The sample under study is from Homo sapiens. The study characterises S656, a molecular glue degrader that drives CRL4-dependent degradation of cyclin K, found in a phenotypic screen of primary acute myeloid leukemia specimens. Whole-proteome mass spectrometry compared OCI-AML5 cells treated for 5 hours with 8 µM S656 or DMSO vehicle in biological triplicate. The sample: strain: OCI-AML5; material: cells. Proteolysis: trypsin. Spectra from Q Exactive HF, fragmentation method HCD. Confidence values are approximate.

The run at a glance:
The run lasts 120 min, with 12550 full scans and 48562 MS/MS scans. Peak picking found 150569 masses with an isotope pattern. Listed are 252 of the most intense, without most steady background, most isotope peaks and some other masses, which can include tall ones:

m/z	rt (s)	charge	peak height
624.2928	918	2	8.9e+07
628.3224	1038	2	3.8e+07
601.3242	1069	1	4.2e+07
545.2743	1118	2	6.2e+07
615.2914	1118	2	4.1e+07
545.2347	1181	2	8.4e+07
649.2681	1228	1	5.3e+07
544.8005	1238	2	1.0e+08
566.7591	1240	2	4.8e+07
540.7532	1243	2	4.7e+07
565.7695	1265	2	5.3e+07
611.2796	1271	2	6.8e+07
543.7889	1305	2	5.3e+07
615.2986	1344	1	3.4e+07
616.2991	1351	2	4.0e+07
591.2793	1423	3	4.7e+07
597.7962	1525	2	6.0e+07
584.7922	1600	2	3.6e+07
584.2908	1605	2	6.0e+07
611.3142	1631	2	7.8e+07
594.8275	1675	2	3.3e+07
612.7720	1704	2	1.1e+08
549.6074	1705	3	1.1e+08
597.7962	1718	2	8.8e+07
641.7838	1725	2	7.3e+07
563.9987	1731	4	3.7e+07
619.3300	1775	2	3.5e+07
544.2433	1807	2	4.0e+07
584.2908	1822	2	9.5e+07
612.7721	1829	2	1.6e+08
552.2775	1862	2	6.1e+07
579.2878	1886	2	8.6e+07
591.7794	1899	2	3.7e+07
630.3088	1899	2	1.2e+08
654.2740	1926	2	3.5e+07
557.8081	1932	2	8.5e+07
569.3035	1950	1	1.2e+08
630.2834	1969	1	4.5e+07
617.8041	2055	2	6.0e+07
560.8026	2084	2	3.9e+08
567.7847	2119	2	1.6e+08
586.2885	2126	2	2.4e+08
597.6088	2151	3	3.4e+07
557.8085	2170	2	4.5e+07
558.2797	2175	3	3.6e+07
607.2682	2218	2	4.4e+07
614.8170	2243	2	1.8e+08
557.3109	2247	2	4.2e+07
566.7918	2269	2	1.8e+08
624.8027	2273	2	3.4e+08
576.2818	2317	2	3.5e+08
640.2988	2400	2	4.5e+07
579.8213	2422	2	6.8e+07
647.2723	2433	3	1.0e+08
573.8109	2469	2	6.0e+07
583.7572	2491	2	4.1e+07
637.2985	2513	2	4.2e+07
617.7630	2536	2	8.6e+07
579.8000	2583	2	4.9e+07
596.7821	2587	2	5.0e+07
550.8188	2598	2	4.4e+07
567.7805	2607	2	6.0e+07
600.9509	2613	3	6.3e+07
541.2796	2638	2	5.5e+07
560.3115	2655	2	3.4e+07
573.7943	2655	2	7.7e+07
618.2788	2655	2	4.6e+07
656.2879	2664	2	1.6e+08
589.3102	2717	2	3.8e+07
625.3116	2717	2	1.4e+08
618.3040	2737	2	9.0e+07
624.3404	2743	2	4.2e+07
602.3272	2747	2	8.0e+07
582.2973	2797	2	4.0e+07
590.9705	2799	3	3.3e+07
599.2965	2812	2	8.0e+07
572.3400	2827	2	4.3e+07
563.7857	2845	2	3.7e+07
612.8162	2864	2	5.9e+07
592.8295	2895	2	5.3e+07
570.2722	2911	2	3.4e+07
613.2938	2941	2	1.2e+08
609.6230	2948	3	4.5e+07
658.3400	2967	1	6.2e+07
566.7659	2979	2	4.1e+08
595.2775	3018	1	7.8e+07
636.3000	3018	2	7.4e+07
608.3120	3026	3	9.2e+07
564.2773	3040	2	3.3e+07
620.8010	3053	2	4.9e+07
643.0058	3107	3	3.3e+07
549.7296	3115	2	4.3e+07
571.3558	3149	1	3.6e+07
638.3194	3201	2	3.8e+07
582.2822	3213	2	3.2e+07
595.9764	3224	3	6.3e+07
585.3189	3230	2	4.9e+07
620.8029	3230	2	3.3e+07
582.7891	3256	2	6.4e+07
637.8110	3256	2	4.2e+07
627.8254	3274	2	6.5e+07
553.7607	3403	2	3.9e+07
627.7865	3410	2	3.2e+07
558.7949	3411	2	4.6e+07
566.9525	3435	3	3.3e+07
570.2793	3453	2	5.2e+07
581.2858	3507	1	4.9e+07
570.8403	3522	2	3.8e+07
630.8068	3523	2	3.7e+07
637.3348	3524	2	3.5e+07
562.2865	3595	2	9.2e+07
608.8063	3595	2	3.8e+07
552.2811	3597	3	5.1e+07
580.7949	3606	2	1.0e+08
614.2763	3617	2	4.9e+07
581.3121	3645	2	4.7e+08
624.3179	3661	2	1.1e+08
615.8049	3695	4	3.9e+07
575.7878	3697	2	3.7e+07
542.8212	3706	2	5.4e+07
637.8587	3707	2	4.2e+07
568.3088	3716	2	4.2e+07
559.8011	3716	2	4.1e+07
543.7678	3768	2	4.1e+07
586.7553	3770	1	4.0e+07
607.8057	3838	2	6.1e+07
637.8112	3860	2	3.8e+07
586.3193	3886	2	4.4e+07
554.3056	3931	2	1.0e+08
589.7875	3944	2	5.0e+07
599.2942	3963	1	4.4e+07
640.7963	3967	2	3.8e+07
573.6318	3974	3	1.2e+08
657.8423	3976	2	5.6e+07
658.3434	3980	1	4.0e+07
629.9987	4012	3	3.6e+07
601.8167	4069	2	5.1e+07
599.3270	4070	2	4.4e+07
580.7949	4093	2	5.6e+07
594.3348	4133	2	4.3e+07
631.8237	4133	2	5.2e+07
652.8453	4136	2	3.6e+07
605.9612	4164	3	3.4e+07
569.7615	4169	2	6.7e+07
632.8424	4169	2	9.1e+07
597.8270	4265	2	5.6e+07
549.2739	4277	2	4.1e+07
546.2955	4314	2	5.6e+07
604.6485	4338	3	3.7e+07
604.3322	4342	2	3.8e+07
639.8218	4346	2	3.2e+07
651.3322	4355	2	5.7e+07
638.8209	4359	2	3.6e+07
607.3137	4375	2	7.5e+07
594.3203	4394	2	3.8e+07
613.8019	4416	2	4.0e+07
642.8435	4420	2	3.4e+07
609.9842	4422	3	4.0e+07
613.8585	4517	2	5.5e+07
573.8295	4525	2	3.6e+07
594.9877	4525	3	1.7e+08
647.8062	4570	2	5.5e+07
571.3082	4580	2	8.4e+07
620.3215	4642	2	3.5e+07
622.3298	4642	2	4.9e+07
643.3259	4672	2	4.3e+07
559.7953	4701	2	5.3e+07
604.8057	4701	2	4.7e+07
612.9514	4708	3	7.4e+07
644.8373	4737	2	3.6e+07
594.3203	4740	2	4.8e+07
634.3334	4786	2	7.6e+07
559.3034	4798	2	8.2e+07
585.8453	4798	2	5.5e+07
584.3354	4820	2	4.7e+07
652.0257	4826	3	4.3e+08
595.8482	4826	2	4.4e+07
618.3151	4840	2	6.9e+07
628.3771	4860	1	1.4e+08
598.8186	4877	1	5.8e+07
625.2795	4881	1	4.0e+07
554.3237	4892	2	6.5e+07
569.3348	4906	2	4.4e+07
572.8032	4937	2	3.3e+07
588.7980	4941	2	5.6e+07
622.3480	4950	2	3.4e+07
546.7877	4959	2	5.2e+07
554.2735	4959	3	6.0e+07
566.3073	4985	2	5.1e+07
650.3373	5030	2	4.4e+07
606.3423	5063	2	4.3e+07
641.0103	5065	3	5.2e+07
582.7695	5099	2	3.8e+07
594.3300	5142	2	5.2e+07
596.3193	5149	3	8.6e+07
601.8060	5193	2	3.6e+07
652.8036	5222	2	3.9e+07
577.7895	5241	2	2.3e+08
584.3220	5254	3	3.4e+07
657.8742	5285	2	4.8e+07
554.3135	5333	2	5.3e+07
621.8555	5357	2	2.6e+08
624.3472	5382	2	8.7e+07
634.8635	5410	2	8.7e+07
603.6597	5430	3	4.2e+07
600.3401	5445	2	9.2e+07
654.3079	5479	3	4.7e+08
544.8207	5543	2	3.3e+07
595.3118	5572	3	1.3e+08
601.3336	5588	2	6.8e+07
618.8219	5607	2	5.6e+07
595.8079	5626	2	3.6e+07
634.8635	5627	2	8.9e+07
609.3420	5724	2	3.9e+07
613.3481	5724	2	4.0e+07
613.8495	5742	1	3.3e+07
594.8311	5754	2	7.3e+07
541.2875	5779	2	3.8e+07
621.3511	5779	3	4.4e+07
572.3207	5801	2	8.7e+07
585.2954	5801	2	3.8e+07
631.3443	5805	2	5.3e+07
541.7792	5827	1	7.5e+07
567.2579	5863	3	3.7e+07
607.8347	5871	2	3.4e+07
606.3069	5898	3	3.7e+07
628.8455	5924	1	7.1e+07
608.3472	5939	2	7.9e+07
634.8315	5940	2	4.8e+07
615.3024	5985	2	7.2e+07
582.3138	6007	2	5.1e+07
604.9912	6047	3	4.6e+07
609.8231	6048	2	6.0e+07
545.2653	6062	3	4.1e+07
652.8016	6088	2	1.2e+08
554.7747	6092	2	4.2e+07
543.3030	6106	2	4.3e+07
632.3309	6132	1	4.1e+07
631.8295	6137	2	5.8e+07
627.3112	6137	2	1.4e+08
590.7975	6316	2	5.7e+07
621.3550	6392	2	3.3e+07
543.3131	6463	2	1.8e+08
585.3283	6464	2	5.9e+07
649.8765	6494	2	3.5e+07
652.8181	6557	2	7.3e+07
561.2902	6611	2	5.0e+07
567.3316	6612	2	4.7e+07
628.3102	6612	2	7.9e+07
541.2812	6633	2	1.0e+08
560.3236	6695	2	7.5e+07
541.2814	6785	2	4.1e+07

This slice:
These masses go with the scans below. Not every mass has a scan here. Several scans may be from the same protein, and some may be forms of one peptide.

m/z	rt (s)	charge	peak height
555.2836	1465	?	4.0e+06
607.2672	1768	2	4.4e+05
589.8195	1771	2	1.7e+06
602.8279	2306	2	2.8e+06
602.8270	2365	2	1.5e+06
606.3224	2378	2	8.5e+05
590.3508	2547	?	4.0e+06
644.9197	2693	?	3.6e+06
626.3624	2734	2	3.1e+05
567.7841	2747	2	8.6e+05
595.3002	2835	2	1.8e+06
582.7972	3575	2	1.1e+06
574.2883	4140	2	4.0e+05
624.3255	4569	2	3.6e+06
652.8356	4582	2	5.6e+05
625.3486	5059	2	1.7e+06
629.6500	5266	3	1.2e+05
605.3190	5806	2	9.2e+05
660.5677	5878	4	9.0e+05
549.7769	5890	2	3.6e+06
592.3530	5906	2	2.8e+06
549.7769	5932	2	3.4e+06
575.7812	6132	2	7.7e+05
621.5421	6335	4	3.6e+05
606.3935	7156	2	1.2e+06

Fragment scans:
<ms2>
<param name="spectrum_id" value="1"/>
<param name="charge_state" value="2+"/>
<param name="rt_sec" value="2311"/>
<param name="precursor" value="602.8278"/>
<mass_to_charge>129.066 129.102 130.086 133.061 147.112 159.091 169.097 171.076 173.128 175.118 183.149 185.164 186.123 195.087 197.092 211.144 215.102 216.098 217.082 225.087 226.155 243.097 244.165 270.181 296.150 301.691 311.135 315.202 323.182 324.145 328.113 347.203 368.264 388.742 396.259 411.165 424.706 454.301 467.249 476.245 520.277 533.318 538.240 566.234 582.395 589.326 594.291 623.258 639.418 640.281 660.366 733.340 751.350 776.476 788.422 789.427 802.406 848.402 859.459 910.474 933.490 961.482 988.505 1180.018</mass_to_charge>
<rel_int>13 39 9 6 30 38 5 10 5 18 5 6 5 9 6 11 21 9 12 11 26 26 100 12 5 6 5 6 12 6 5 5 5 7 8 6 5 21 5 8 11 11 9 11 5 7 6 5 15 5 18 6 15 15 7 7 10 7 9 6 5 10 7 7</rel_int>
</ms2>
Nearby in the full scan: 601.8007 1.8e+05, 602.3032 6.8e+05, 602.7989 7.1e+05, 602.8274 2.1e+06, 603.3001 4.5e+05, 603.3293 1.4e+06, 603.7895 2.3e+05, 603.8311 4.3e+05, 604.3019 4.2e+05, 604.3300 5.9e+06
Identified fragments: y(1) (147.112), y(2) (244.165), y(4) (454.301), y(5) (582.395), y(6) (639.418), y(7) (776.476), y(7)²⁺ (388.742), b(2) (243.097), b(4) (566.234), b(5) (623.258), b(6) (751.350), b(7) (848.402), b(7)²⁺ (424.706), b(8) (961.482), y(1)-H2O (129.102), y(1)-NH3 (130.086), y(2)-H2O (226.155), b(2)-H2O (225.087), b(3)-H2O (411.165), b(6)-H2O (733.340), a(2) (215.102), a(4) (538.240), a(8) (933.490), PL-CO internal (183.149), GK internal (186.123), HG internal (195.087), PL internal (211.144), WH-CO internal (296.150), HGK internal (323.182), WH internal (324.145), GKPL internal (396.259), imm. W (159.091)
ID: (+26.02)-ESWHGKPLPK [moderate]

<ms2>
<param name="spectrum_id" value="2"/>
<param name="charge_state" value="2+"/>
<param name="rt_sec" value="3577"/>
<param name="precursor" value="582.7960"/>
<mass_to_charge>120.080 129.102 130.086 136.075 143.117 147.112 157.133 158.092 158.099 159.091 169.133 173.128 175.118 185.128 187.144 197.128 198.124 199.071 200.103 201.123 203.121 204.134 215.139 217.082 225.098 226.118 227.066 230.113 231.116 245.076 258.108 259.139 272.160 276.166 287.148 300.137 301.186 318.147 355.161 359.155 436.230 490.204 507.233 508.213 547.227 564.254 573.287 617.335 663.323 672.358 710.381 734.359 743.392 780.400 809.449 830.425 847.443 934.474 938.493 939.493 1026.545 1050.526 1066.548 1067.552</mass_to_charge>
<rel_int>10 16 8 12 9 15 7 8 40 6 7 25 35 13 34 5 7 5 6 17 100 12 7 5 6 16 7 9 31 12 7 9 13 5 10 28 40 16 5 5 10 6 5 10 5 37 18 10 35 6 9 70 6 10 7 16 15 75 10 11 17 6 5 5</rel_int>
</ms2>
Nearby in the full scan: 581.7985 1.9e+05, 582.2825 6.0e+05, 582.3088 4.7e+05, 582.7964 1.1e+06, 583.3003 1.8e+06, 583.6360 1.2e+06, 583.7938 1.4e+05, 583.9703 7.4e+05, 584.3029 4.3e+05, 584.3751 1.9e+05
Identified fragments: y(1) (175.118), y(2) (276.166), y(4) (507.233), y(5) (564.254), y(6) (663.323), y(7) (734.359), y(8) (847.443), y(9) (934.474), b(2) (231.116), b(3) (318.147), y(1)-NH3 (158.092), y(2)-NH3 (259.139), y(4)-NH3 (490.204), y(5)-NH3 (547.227), b(3)-H2O (300.137), a(2) (203.121), IA-CO internal (157.133), SI-CO internal (173.128), IA internal (185.128), SI internal (201.123), SIA internal (272.160)
ID: MVSIAVGC(+57.02)ATR [very high]

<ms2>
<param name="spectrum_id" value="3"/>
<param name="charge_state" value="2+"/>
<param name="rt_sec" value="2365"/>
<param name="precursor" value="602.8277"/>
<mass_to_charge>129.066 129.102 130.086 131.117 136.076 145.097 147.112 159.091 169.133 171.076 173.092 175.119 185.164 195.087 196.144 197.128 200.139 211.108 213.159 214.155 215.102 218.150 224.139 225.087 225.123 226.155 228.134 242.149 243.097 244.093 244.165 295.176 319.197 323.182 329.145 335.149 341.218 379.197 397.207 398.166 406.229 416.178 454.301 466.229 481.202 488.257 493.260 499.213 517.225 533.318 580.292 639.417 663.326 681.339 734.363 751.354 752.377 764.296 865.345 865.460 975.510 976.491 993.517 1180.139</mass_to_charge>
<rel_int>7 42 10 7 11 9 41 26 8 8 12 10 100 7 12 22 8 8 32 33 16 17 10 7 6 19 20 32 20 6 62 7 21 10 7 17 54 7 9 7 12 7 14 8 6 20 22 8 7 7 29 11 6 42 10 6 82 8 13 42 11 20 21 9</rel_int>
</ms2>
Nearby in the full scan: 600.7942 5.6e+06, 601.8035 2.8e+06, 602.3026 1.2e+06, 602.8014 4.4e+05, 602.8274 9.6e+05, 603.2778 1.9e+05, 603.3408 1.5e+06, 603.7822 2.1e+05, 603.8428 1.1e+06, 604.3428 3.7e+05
Identified fragments: y(1) (147.112), y(2) (244.165), y(4) (454.301), y(6) (639.417), b(2) (243.097), b(6) (751.354), y(1)-H2O (129.102), y(1)-NH3 (130.086), y(2)-H2O (226.155), b(2)-H2O (225.087), a(2) (215.102), imm. W (159.091)
ID: (+26.02)-ESWHGKPLPK [moderate]

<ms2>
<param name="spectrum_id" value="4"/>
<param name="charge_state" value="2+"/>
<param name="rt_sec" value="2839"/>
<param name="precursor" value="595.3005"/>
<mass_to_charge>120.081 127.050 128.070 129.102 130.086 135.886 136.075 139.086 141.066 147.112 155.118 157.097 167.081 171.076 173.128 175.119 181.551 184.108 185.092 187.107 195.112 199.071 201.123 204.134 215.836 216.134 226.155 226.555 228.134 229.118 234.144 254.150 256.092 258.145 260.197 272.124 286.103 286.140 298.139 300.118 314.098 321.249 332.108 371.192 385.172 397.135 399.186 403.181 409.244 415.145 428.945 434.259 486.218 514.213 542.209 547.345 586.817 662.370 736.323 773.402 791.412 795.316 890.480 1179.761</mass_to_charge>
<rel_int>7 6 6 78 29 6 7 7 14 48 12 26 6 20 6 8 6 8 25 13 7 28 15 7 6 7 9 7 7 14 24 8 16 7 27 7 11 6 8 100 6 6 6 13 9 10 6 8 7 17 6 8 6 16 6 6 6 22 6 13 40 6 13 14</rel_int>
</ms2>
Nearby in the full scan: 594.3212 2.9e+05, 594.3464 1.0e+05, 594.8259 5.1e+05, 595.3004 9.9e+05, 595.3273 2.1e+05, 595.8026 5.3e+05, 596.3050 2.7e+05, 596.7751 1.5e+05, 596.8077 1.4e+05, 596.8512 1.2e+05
Identified fragments: y(1) (147.112), y(2) (260.197), y(5) (547.345), y(6) (662.370), y(7) (791.412), y(8) (890.480), b(1) (128.070), b(2) (185.092), b(3) (300.118), b(4) (399.186), y(1)-H2O (129.102), y(1)-NH3 (130.086), y(7)-H2O (773.402), b(2)-H2O (167.081), a(2) (157.097), a(3) (272.124), a(4) (371.192), TV-CO internal (173.128), TV internal (201.123), VE internal (229.118), EDS-H2O internal (314.098), EDS internal (332.108), DSTV internal (403.181)
ID: (+26.02)-TGDVEDSTVLK [high]

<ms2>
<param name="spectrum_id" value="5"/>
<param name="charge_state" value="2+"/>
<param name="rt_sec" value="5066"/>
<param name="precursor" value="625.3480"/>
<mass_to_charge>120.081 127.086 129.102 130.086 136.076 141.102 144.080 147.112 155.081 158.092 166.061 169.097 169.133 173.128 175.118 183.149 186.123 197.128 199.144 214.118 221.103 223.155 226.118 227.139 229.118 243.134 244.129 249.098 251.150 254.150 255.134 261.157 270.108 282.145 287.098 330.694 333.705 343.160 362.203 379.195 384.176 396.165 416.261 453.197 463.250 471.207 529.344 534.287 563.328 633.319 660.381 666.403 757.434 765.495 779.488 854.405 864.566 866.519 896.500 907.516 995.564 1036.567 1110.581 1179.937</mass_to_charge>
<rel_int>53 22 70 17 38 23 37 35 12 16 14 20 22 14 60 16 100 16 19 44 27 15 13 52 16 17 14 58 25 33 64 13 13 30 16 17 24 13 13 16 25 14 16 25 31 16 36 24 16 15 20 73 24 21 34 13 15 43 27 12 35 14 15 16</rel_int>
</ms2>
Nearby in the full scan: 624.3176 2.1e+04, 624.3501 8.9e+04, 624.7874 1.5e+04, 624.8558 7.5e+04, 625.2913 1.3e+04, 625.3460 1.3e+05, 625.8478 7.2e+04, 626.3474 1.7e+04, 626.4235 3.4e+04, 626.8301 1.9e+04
Identified fragments: y(1) (147.112), y(3) (362.203), y(4) (463.250), y(5) (534.287), y(8) (907.516), y(9) (1036.567), b(2) (214.118), b(3) (343.160), y(1)-H2O (129.102), y(1)-NH3 (130.086), a(2) (186.123), imm. F (120.081)
ID: NVELFIATSQK [high]

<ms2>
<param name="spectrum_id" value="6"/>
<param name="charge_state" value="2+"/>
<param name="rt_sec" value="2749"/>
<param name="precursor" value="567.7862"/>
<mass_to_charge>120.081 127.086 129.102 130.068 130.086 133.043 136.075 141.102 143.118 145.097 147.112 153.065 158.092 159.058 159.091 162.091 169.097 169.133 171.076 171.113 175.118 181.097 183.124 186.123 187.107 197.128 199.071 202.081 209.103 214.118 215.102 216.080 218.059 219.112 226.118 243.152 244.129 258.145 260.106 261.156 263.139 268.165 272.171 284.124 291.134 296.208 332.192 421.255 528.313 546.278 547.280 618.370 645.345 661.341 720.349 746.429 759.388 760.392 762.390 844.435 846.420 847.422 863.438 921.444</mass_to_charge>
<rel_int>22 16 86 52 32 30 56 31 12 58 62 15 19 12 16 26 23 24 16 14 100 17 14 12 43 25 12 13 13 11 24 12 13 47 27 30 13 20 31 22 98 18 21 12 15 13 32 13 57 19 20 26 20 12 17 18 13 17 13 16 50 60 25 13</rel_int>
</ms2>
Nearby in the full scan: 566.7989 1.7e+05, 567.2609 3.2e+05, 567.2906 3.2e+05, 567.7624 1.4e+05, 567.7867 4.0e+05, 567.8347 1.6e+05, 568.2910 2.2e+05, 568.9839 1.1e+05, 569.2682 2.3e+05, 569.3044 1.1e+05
Identified fragments: y(1) (147.112), y(2) (261.156), y(3) (332.192), y(5) (528.313), y(8) (844.435), b(2) (291.134), y(1)-H2O (129.102), y(1)-NH3 (130.086), y(2)-NH3 (244.129), a(2) (263.139), PVA internal (268.165), imm. C(cam) (133.043), imm. Y (136.075)
ID: (+26.02)-TYGC(+57.02)VPVANK [high]

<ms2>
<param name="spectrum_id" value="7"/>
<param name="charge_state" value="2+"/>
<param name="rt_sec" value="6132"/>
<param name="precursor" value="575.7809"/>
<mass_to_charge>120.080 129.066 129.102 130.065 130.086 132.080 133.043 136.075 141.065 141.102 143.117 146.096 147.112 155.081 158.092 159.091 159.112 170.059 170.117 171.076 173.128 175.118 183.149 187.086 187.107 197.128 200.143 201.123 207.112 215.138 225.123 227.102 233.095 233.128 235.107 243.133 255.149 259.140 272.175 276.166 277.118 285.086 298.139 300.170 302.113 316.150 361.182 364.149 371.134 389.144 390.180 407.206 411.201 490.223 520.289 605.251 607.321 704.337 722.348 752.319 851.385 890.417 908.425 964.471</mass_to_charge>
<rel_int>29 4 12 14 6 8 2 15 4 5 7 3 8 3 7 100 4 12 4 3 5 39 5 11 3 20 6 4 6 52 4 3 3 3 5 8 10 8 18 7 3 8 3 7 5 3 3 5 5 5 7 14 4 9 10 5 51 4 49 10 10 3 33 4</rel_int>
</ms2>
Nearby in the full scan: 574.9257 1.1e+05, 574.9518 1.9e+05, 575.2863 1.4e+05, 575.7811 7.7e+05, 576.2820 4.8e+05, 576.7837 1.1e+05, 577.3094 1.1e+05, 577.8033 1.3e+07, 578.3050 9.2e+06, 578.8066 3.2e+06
Identified fragments: y(1) (175.118), y(2) (276.166), y(3) (407.206), y(4) (520.289), y(5) (607.321), y(6) (722.348), y(7) (908.425), b(2) (243.133), y(1)-NH3 (158.092), y(2)-NH3 (259.140), y(3)-NH3 (390.180), y(6)-H2O (704.337), y(7)-H2O (890.417), b(2)-H2O (225.123), b(3)-H2O (411.201), a(2) (215.138), SI-CO internal (173.128), SI internal (201.123), MT internal (233.095), LW-CO internal (272.175), DSI-H2O internal (298.139), LW internal (300.170), WD internal (302.113), DSI internal (316.150), WDS-H2O internal (371.134), WDS internal (389.144), imm. W (159.091)
ID: ELWDSIMTR [high]

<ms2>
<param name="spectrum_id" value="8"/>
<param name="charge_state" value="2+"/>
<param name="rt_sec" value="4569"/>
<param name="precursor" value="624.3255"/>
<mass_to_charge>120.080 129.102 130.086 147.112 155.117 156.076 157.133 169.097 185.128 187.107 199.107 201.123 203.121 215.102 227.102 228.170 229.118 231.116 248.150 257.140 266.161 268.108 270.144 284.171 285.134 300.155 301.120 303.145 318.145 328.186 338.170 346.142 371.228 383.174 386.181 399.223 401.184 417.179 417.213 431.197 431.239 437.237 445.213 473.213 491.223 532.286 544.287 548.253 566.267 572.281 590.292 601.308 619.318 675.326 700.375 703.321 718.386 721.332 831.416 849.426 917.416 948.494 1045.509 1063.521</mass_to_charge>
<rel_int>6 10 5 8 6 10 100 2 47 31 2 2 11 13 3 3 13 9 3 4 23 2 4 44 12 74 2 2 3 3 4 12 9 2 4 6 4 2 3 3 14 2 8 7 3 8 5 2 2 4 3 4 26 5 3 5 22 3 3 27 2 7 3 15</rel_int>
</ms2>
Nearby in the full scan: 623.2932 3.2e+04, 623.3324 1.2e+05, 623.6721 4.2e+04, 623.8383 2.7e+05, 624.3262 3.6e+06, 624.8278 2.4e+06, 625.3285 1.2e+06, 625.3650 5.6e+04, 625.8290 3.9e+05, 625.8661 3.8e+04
Identified fragments: y(1) (147.112), y(2) (284.171), y(3) (431.239), y(4) (532.286), y(5) (619.318), y(6) (718.386), y(7) (849.426), y(8) (948.494), y(9) (1063.521), b(2) (185.128), b(3) (300.155), b(4) (399.223), y(1)-H2O (129.102), y(1)-NH3 (130.086), y(2)-H2O (266.161), y(5)-H2O (601.308), y(6)-H2O (700.375), y(7)-H2O (831.416), y(9)-H2O (1045.509), a(2) (157.133), a(4) (371.228), VS-H2O internal (169.097), VS internal (187.107), LD-CO internal (201.123), VM-CO internal (203.121), DV internal (215.102), LD internal (229.118), VM internal (231.116), FH-CO internal (257.140), FH internal (285.134), MVS internal (318.145), LDV internal (328.186), DVM internal (346.142), TFH internal (386.181), VMVS internal (417.213), DVMV internal (445.213), STFH internal (473.213), imm. F (120.080)
ID: ALDVMVSTFHK [very high]

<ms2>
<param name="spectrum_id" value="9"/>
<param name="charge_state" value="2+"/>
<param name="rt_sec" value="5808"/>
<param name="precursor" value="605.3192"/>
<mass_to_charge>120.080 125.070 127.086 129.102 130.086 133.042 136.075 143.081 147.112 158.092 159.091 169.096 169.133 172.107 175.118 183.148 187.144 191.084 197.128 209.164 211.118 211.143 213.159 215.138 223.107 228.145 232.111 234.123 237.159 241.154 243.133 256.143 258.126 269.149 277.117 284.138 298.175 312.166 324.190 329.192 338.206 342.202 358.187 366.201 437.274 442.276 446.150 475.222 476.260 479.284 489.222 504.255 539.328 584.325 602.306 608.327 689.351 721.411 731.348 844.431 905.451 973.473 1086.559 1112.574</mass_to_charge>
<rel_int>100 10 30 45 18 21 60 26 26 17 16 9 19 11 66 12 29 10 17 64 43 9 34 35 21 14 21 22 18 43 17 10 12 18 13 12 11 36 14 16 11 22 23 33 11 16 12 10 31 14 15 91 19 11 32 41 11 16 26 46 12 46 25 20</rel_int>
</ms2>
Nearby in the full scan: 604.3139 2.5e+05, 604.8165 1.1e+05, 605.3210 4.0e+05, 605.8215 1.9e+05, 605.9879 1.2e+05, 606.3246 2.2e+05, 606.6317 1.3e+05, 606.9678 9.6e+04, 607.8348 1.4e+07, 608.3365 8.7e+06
Identified fragments: y(1) (175.118), y(3) (329.192), y(4) (489.222), y(5) (602.306), y(6) (731.348), y(7) (844.431), y(8) (973.473), y(9) (1086.559), b(2) (237.159), b(3) (366.201), b(4) (479.284), b(5) (608.327), b(6) (721.411), y(1)-NH3 (158.092), y(3)-NH3 (312.166), a(2) (209.164), a(3) (338.206), imm. C(cam) (133.042)
ID: (+26.02)-PLELELC(+57.02)PGR [high]

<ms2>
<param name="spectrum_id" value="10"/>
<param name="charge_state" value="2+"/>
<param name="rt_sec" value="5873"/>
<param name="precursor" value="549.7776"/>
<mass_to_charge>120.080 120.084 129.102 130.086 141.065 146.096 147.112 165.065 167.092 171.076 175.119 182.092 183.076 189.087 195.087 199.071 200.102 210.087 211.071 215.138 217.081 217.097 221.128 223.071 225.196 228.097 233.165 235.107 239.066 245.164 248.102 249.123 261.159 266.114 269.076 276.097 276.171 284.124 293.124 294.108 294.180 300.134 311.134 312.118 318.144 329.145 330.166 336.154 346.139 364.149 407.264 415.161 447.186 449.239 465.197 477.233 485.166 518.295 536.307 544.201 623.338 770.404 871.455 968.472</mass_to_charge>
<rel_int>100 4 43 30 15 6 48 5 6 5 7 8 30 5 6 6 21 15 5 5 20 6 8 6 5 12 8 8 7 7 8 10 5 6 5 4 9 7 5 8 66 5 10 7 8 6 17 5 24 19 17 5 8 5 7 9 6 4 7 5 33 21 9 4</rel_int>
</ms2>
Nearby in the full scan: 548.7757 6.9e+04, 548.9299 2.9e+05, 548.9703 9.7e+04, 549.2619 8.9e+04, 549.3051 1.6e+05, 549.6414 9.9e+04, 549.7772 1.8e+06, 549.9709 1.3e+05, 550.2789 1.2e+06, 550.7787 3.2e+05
Identified fragments: y(1) (147.112), y(2) (294.180), y(3) (407.264), y(4) (536.307), y(5) (623.338), y(6) (770.404), y(7) (871.455), b(1) (141.065), b(2) (228.097), b(3) (329.145), y(1)-H2O (129.102), y(1)-NH3 (130.086), y(2)-H2O (276.171), y(4)-H2O (518.295), b(2)-H2O (210.087), b(2)-NH3 (211.071), b(3)-H2O (311.134), b(3)-NH3 (312.118), a(2) (200.102), ST-H2O internal (171.076), ST internal (189.087), SE-H2O internal (199.071), SE internal (217.081), FS-H2O internal (217.097), TF-CO internal (221.128), IF-CO internal (233.165), FS internal (235.107), TF internal (249.123), IF internal (261.159), STF-H2O internal (318.144), SEI internal (330.166), STF internal (336.154), FSE-H2O internal (346.139), FSE internal (364.149), TFSE internal (465.197), FSEI internal (477.233), imm. F (120.080)
ID: (+26.02)-NSTFSEIFK [high]

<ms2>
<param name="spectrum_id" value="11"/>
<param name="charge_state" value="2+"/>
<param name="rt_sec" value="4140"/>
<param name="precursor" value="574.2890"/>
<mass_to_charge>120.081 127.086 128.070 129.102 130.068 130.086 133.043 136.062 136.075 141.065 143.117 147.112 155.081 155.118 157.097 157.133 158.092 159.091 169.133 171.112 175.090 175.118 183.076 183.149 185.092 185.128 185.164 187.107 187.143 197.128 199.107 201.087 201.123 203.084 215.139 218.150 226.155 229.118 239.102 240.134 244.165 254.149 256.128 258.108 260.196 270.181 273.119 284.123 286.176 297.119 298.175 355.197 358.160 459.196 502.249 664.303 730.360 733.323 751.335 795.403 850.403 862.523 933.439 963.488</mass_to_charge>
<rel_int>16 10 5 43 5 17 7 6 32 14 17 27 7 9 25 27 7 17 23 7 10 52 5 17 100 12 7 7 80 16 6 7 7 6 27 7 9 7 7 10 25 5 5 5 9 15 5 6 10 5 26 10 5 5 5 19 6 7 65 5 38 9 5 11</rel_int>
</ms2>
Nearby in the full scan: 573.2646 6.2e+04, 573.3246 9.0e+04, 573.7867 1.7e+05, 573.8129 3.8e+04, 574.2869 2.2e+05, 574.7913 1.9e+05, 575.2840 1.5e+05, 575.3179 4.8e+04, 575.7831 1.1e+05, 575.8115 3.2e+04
Identified fragments: y(1) (175.118), y(5) (664.303), y(6) (751.335), y(7) (850.403), y(8) (963.488), b(1) (128.070), b(2) (185.092), b(3) (298.175), y(1)-NH3 (158.092), y(2)-NH3 (273.119), y(3)-NH3 (459.196), y(6)-H2O (733.323), y(9)-NH3²⁺ (502.249), a(2) (157.097), a(3) (270.181), imm. W (159.091)
ID: (+26.02)-TGLVSSTWDR [high]

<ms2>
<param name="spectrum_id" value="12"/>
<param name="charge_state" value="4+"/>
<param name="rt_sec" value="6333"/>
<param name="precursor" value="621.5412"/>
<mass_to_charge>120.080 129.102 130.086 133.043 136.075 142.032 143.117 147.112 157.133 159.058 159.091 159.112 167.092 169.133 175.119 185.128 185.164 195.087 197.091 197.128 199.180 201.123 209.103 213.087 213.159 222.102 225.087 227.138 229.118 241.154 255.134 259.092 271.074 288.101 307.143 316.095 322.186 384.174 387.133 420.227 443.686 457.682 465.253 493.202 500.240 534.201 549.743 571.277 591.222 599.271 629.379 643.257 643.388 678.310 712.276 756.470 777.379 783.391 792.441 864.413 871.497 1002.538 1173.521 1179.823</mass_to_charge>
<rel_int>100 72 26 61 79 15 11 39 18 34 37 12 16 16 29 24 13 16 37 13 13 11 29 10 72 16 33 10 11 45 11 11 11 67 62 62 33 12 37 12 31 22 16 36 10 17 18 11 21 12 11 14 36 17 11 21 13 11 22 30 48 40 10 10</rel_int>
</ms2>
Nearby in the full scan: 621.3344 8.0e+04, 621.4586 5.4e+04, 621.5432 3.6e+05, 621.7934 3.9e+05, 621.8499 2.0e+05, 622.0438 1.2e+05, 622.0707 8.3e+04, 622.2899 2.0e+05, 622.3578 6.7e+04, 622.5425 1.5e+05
Identified fragments: y(1) (147.112), y(2) (307.143), y(3) (420.227), y(5) (678.310), y(6) (777.379), y(7) (864.413), y(10) (1173.521), b(2) (316.095), b(3) (387.133), b(4) (534.201), b(5) (591.222), b(7)²⁺ (457.682), b(8)²⁺ (493.202), b(9)²⁺ (549.743), y(1)-H2O (129.102), y(1)-NH3 (130.086), a(1) (159.058), a(2) (288.101), HAI internal (322.186), imm. F (120.080), imm. C(cam) (133.043), imm. W (159.091)
ID: (+26.02)-C(+57.02)EAFGWHAIIVDGHSVEELC(+57.02)K [high]

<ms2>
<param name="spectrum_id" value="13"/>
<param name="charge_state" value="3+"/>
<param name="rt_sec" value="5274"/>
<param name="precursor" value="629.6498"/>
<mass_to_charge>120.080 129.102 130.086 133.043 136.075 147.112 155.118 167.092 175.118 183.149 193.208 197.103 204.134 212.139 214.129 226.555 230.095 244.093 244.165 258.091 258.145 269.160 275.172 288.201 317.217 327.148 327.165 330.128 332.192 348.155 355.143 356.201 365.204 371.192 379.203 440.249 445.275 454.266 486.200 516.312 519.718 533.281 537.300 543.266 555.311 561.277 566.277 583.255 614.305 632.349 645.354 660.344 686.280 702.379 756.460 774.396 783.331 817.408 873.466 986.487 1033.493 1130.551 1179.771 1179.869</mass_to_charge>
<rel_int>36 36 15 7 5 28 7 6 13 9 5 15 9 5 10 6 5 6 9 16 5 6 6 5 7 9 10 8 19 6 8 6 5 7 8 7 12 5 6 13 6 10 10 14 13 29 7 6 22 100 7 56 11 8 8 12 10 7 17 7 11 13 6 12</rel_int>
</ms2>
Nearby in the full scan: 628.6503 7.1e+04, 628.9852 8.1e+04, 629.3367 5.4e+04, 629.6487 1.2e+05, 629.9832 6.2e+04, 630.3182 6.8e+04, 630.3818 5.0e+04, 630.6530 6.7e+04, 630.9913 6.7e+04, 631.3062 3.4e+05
Identified fragments: y(1) (147.112), y(2) (275.172), y(3) (332.192), y(4) (445.275), y(5) (516.312), y(6) (645.354), y(7) (774.396), y(8) (873.466), y(9) (1033.493), y(10) (1130.551), y(11)²⁺ (614.305), b(2) (214.129), b(5) (561.277), b(6) (660.344), b(7)²⁺ (379.203), y(1)-H2O (129.102), y(1)-NH3 (130.086), y(2)-NH3 (258.145), b(2)-NH3 (197.103), b(5)-H2O (543.266), a(5) (533.281), a(6) (632.349), EEA internal (330.128), PYS internal (348.155), PPC(+57.02) internal (355.143), EALG internal (371.192), PC(+57.02)VE internal (486.200), PPC(+57.02)VE internal (583.255), PC(+57.02)VEEA internal (686.280), imm. C(cam) (133.043), imm. Y (136.075)
ID: GRPYSVPPC(+57.02)VEEALGQK [very high]

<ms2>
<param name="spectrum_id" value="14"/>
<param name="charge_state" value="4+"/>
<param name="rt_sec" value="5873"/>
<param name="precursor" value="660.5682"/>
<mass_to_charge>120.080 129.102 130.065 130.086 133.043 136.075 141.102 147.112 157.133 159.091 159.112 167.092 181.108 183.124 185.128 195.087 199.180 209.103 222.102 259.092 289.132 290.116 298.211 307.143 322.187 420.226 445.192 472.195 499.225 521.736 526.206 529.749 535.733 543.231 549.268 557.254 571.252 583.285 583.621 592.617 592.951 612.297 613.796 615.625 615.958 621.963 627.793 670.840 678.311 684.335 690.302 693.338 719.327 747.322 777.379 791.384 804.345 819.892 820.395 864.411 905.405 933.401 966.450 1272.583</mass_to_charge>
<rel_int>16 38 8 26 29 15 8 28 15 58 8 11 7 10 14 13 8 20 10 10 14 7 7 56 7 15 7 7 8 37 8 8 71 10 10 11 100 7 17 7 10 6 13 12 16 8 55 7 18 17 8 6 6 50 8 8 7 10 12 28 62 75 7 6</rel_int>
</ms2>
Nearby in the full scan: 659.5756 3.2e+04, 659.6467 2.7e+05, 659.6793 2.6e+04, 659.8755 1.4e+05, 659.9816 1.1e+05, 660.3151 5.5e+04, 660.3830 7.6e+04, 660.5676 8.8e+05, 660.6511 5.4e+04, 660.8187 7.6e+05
Against scan 12, the neutral mass is about 156.11 Da heavier. Shared peaks include scan 12's y(1), y(2), y(3), y(5), y(6) and y(7). Moved by the same mass, divided by the ion's charge: that scan's b(2) to 472.195 (b(3) here), b(3) to 543.231 (b(4) here), b(4) to 690.302 (b(5) here), b(5) to 747.322 (b(6) here), b(7)²⁺ to 535.733 (b(8)²⁺ here).
Identified fragments: y(1) (147.112), y(2) (307.143), y(3) (420.226), y(4) (549.268), y(5) (678.311), y(6) (777.379), y(7) (864.411), y(9)²⁺ (529.749), y(11) (1272.583), y(12)²⁺ (693.338), b(1) (183.124), b(3) (472.195), b(4) (543.231), b(5) (690.302), b(6) (747.322), b(7) (933.401), b(8)²⁺ (535.733), b(9)²⁺ (571.252), b(10)²⁺ (627.793), b(11)²⁺ (684.335), b(13)²⁺ (791.384), b(14)²⁺ (819.892), b(15)³⁺ (592.617), y(1)-H2O (129.102), y(1)-NH3 (130.086), y(2)-H2O (289.132), y(2)-NH3 (290.116), b(4)-NH3 (526.206), a(6) (719.327), a(7) (905.405), AI-CO internal (157.133), GH-CO internal (167.092), HA-CO internal (181.108), AI internal (185.128), GH internal (195.087), HA internal (209.103), EE internal (259.092), AII internal (298.211), HAI internal (322.187), SVEE internal (445.192), imm. F (120.080), imm. C(cam) (133.043), imm. W (159.091), b(15)³⁺+i (592.951), b(14)²⁺+i (820.395)
ID: (+26.02)-RC(+57.02)EAFGWHAIIVDGHSVEELC(+57.02)K [high]

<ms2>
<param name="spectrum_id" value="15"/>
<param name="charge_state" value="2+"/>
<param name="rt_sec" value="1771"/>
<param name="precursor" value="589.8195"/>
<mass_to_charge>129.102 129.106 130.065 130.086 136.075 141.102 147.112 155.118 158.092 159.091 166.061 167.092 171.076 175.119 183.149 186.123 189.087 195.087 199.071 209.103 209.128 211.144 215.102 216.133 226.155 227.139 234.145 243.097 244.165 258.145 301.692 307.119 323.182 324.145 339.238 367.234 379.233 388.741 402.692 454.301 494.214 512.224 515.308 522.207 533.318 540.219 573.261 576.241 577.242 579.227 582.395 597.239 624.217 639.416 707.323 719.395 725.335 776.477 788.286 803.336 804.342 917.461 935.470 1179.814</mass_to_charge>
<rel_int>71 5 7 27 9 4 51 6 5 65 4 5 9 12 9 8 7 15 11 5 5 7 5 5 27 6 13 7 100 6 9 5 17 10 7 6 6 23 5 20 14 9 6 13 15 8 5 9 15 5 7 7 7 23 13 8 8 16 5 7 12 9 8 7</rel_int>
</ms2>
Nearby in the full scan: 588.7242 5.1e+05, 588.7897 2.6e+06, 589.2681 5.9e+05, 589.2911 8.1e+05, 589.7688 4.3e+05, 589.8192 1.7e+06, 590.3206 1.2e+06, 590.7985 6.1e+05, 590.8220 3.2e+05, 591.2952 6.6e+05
Identified fragments: y(1) (147.112), y(2) (244.165), y(4) (454.301), y(5) (582.395), y(6) (639.416), y(7) (776.477), y(7)²⁺ (388.741), b(4) (540.219), b(5) (597.239), b(6) (725.335), b(8) (935.470), y(1)-H2O (129.102), y(1)-NH3 (130.086), y(2)-H2O (226.155), y(2)-NH3 (227.139), y(3)-H2O (339.238), b(2)-H2O (199.071), b(4)-H2O (522.207), b(5)-H2O (579.227), b(6)-H2O (707.323), b(7)-H2O²⁺ (402.692), b(8)-H2O (917.461), a(2) (189.087), a(4) (512.224), HG-CO internal (167.092), PL-CO internal (183.149), GK internal (186.123), HG internal (195.087), PL internal (211.144), HGK internal (323.182), WH internal (324.145), imm. W (159.091)
ID: ESWHGKPLPK [very high]

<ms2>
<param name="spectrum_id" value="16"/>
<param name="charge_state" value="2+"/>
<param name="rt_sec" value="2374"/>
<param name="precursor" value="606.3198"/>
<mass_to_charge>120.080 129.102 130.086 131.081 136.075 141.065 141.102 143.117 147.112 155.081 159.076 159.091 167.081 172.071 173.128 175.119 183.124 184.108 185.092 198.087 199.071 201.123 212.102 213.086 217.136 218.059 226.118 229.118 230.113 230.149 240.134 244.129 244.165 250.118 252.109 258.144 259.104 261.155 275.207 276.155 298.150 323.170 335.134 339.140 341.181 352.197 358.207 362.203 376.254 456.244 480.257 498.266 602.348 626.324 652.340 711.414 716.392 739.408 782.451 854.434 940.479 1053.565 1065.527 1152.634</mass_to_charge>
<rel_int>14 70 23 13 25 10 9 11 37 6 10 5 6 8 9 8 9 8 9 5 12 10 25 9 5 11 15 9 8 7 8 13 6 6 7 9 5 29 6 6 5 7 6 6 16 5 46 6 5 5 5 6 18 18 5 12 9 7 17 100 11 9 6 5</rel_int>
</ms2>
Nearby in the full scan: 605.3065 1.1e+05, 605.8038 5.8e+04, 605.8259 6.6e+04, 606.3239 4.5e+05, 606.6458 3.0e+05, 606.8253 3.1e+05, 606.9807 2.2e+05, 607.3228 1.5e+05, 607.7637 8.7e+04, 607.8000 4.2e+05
Identified fragments: y(1) (147.112), y(2) (261.155), y(3) (358.207), b(1) (183.124), b(2) (298.150), b(4) (498.266), b(5) (626.324), b(6) (739.408), b(7) (854.434), b(9) (1065.527), y(1)-H2O (129.102), y(1)-NH3 (130.086), y(2)-NH3 (244.129), y(3)-NH3 (341.181), b(4)-H2O (480.257), a(6) (711.414)
ID: (+26.02)-RDVTQLDPNK [high]

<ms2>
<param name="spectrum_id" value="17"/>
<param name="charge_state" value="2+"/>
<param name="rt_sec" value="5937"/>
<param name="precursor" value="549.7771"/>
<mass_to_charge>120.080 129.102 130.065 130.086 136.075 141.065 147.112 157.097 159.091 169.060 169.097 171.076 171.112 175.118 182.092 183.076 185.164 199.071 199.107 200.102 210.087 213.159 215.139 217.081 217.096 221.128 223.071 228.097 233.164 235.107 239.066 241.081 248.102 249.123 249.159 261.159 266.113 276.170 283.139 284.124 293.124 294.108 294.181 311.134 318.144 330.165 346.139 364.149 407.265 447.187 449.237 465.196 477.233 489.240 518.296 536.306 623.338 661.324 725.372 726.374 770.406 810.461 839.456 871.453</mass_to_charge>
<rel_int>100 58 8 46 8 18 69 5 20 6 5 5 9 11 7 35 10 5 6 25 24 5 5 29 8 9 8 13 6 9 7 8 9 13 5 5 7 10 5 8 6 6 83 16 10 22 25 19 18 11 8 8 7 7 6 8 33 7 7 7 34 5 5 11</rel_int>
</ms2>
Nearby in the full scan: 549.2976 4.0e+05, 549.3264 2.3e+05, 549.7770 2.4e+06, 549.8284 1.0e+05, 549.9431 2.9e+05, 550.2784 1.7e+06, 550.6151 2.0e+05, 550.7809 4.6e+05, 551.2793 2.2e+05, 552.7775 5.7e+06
Same precursor as scan 10. Shared peaks include that scan's b(2), y(1), y(2), y(3), y(4), y(5), y(6) and y(7).
Identified fragments: y(1) (147.112), y(2) (294.181), y(3) (407.265), y(4) (536.306), y(5) (623.338), y(6) (770.406), y(7) (871.453), b(1) (141.065), b(2) (228.097), y(1)-H2O (129.102), y(1)-NH3 (130.086), y(2)-H2O (276.170), y(4)-H2O (518.296), b(2)-H2O (210.087), b(3)-H2O (311.134), a(2) (200.102), SE-H2O internal (199.071), SE internal (217.081), FS-H2O internal (217.096), TF-CO internal (221.128), IF-CO internal (233.164), FS internal (235.107), TF internal (249.123), IF internal (261.159), SEI internal (330.165), FSE-H2O internal (346.139), FSE internal (364.149), TFSE internal (465.196), FSEI internal (477.233), imm. F (120.080)
ID: (+26.02)-NSTFSEIFK [high]

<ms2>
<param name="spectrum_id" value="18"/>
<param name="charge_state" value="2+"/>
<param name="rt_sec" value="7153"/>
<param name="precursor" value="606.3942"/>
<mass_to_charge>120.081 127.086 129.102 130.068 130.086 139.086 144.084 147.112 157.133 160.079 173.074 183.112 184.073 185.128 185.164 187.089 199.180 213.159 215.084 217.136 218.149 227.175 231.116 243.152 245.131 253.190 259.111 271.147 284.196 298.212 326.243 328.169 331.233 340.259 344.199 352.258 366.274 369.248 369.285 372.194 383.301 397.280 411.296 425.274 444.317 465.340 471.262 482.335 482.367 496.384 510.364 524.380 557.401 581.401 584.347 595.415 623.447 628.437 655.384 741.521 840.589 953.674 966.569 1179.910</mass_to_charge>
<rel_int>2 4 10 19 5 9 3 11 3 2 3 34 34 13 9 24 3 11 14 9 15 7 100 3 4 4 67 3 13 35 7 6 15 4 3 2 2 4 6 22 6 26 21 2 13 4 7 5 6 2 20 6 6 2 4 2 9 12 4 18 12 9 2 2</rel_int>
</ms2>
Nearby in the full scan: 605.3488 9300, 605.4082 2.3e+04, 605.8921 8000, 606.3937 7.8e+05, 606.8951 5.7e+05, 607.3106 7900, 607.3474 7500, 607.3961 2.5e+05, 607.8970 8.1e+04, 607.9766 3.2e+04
Identified fragments: y(1) (147.112), y(2) (218.149), y(3) (331.233), y(4) (444.317), y(5) (557.401), y(6) (628.437), y(7) (741.521), y(8) (840.589), y(9) (953.674), b(2) (259.111), b(3) (372.194), b(4) (471.262), b(5) (584.347), b(6) (655.384), y(1)-H2O (129.102), y(1)-NH3 (130.086), a(2) (231.116), a(3) (344.199), LA-CO internal (157.133), LA internal (185.128), LV-CO internal (185.164), LL-CO internal (199.180), LV internal (213.159), ML-CO internal (217.136), LL internal (227.175), ML internal (245.131), VLA internal (284.196), LAL internal (298.212), LVL internal (326.243), LLL internal (340.259), LVLA internal (397.280), LALL internal (411.296)
ID: (+26.02)-TMLVLALLLAK [high]

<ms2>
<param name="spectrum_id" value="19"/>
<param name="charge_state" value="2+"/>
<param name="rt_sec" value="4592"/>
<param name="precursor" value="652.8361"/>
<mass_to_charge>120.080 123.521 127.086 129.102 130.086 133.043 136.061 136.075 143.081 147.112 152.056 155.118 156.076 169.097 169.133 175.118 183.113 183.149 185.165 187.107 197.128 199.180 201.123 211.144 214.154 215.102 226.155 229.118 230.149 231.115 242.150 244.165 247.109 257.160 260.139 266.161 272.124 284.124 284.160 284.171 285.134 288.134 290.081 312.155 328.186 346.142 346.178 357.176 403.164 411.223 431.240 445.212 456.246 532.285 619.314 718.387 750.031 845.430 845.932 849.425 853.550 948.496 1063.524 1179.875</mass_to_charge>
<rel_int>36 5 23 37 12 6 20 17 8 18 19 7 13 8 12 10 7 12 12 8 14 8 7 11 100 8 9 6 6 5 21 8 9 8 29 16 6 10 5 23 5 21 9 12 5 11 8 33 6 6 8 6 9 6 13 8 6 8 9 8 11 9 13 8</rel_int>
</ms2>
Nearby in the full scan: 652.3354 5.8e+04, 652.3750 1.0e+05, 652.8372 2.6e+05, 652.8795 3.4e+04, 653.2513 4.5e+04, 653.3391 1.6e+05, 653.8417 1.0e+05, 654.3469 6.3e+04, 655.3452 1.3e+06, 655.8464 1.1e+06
Against scan 8, this peptide measures about 57.02 Da heavier. The peaks in common include scan 8's y(2), y(3), y(4), y(5), y(6), y(7), y(8) and y(9). Moved by the same mass: that scan's b(2) to 242.150, b(3) to 357.176, b(4) to 456.246.
Identified fragments: y(1) (147.112), y(2) (284.171), y(3) (431.240), y(4) (532.285), y(5) (619.314), y(6) (718.387), y(7) (849.425), y(8) (948.496), y(9) (1063.524), b(2) (242.150), b(3) (357.176), b(4) (456.246), y(1)-H2O (129.102), y(1)-NH3 (130.086), y(2)-H2O (266.161), a(2) (214.154), LDV internal (328.186), DVM internal (346.142), DVMV internal (445.212), imm. F (120.080)
ID: (+57.02)-ALDVMVSTFHK [moderate]

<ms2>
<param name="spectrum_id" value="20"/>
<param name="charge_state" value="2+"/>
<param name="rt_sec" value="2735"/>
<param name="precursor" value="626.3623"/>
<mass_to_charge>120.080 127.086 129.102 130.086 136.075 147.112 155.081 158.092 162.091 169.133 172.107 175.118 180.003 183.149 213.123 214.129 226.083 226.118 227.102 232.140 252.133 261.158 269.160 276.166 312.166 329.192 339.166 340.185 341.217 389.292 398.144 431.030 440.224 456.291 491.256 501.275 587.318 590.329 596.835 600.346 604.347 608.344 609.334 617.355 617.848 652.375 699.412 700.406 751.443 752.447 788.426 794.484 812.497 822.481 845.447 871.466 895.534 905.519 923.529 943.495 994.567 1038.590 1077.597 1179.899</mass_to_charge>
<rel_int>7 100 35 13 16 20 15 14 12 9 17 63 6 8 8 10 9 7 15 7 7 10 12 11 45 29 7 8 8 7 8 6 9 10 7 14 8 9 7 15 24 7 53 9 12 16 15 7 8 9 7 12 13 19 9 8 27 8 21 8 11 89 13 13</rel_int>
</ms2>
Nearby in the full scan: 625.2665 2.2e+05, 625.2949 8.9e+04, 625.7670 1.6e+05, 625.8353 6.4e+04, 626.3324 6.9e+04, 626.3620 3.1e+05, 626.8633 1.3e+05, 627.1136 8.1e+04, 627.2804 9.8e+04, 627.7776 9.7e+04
Identified fragments: y(1) (175.118), y(2) (232.140), y(3) (329.192), y(5) (501.275), y(6) (600.346), y(7) (699.412), y(8) (812.497), y(10) (1038.590), b(1) (214.129), b(3) (440.224), b(5) (652.375), b(6) (751.443), b(7) (822.481), b(8) (923.529), b(10) (1077.597), y(1)-NH3 (158.092), y(3)-NH3 (312.166), y(8)-H2O (794.484), b(8)-H2O (905.519), a(8) (895.534), prec-H2O²⁺ (617.355), prec-NH3²⁺ (617.848), PG-CO internal (127.086), PG internal (155.081), PE internal (227.102), PEI internal (340.185)
ID: (+57.02)-RPEIVVATPGR [high]

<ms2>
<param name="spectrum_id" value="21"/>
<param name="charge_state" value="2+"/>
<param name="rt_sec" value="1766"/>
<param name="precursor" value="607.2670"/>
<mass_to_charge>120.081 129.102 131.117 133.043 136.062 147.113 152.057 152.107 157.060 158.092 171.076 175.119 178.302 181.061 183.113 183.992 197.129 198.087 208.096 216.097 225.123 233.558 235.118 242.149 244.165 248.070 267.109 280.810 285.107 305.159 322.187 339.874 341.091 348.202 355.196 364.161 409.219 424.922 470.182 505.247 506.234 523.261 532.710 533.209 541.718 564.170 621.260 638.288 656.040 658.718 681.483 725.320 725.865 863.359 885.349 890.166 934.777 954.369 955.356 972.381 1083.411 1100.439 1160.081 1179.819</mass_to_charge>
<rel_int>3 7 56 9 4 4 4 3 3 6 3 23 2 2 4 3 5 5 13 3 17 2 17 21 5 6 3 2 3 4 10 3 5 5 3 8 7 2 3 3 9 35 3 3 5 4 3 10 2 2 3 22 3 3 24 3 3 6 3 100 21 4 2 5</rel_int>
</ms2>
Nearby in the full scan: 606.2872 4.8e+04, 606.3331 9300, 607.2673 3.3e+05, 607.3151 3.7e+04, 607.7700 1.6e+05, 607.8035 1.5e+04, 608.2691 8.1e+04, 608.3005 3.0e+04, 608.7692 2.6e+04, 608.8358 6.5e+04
Identified fragments: y(1) (175.119), y(2) (322.187), y(3) (409.219), y(4) (523.261), y(5) (638.288), y(6) (725.320), y(7) (885.349), y(8) (972.381), y(9) (1100.439), b(2) (242.149), y(1)-NH3 (158.092), y(2)-NH3 (305.159), y(4)-H2O (505.247), y(4)-NH3 (506.234), y(5)-NH3 (621.260), y(8)-H2O (954.369), y(8)-NH3 (955.356), y(9)-NH3 (1083.411), y(9)-H2O²⁺ (541.718), b(2)-NH3 (225.123), QS-H2O internal (198.087), QS internal (216.097), SC(+57.02) internal (248.070), imm. F (120.081), imm. C(cam) (133.043)
ID: LQSC(+57.02)SDNSFR [very high]

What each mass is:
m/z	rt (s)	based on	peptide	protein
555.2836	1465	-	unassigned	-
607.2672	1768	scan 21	LQSC(+57.02)SDNSFR	BID
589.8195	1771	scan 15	ESWHGKPLPK	TKT
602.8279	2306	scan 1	(+26.02)-ESWHGKPLPK (uncertain)	TKT, if the peptide is right
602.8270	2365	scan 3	(+26.02)-ESWHGKPLPK (uncertain)	TKT, if the peptide is right
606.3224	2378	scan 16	(+26.02)-RDVTQLDPNK	FAF1
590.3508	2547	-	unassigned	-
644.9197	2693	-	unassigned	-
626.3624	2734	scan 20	(+57.02)-RPEIVVATPGR	DDX24
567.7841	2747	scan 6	(+26.02)-TYGC(+57.02)VPVANK	SPAG7
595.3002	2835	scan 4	(+26.02)-TGDVEDSTVLK	FAF1
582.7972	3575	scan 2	MVSIAVGC(+57.02)ATR	TKT
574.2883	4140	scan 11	(+26.02)-TGLVSSTWDR	APPL1
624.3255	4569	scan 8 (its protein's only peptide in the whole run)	ALDVMVSTFHK	S100A4 (rests on one peptide)
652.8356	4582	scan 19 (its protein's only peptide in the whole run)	(+57.02)-ALDVMVSTFHK (uncertain)	S100A4, if the peptide is right (rests on one peptide)
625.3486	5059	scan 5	NVELFIATSQK	NCAPH2
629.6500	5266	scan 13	GRPYSVPPC(+57.02)VEEALGQK	NCAPH2
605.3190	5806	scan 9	(+26.02)-PLELELC(+57.02)PGR	NANS
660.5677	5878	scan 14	(+26.02)-RC(+57.02)EAFGWHAIIVDGHSVEELC(+57.02)K	TKT
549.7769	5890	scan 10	(+26.02)-NSTFSEIFK	TKT
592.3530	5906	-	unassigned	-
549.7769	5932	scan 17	(+26.02)-NSTFSEIFK	TKT
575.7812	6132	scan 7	ELWDSIMTR	SART3
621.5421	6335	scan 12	(+26.02)-C(+57.02)EAFGWHAIIVDGHSVEELC(+57.02)K	TKT
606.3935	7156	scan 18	(+26.02)-TMLVLALLLAK	BID

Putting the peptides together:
- Scans 2, 10, 12, 14, 15 and 17: 5 peptides of Transketolase (TKT, P29401). These scans cover residues 205-226, 255-264, 344-352 and 369-379 of its 623 residues. Scans 1 and 3 may belong here too.
- Scans 4 and 16: 2 peptides of FAS-associated factor 1 (FAF1, Q9UNN5). These scans cover residues 147-157 and 622-631 of its 650 residues.
- Scans 5 and 13: 2 peptides of Condensin-2 complex subunit H2 (NCAPH2, Q6IBW4). These scans cover residues 334-350 and 474-484 of its 605 residues.
- Scans 18 and 21: 2 peptides of BH3-interacting domain death agonist (BID, P55957). These scans cover residues 25-34 and 147-157 of its 195 residues.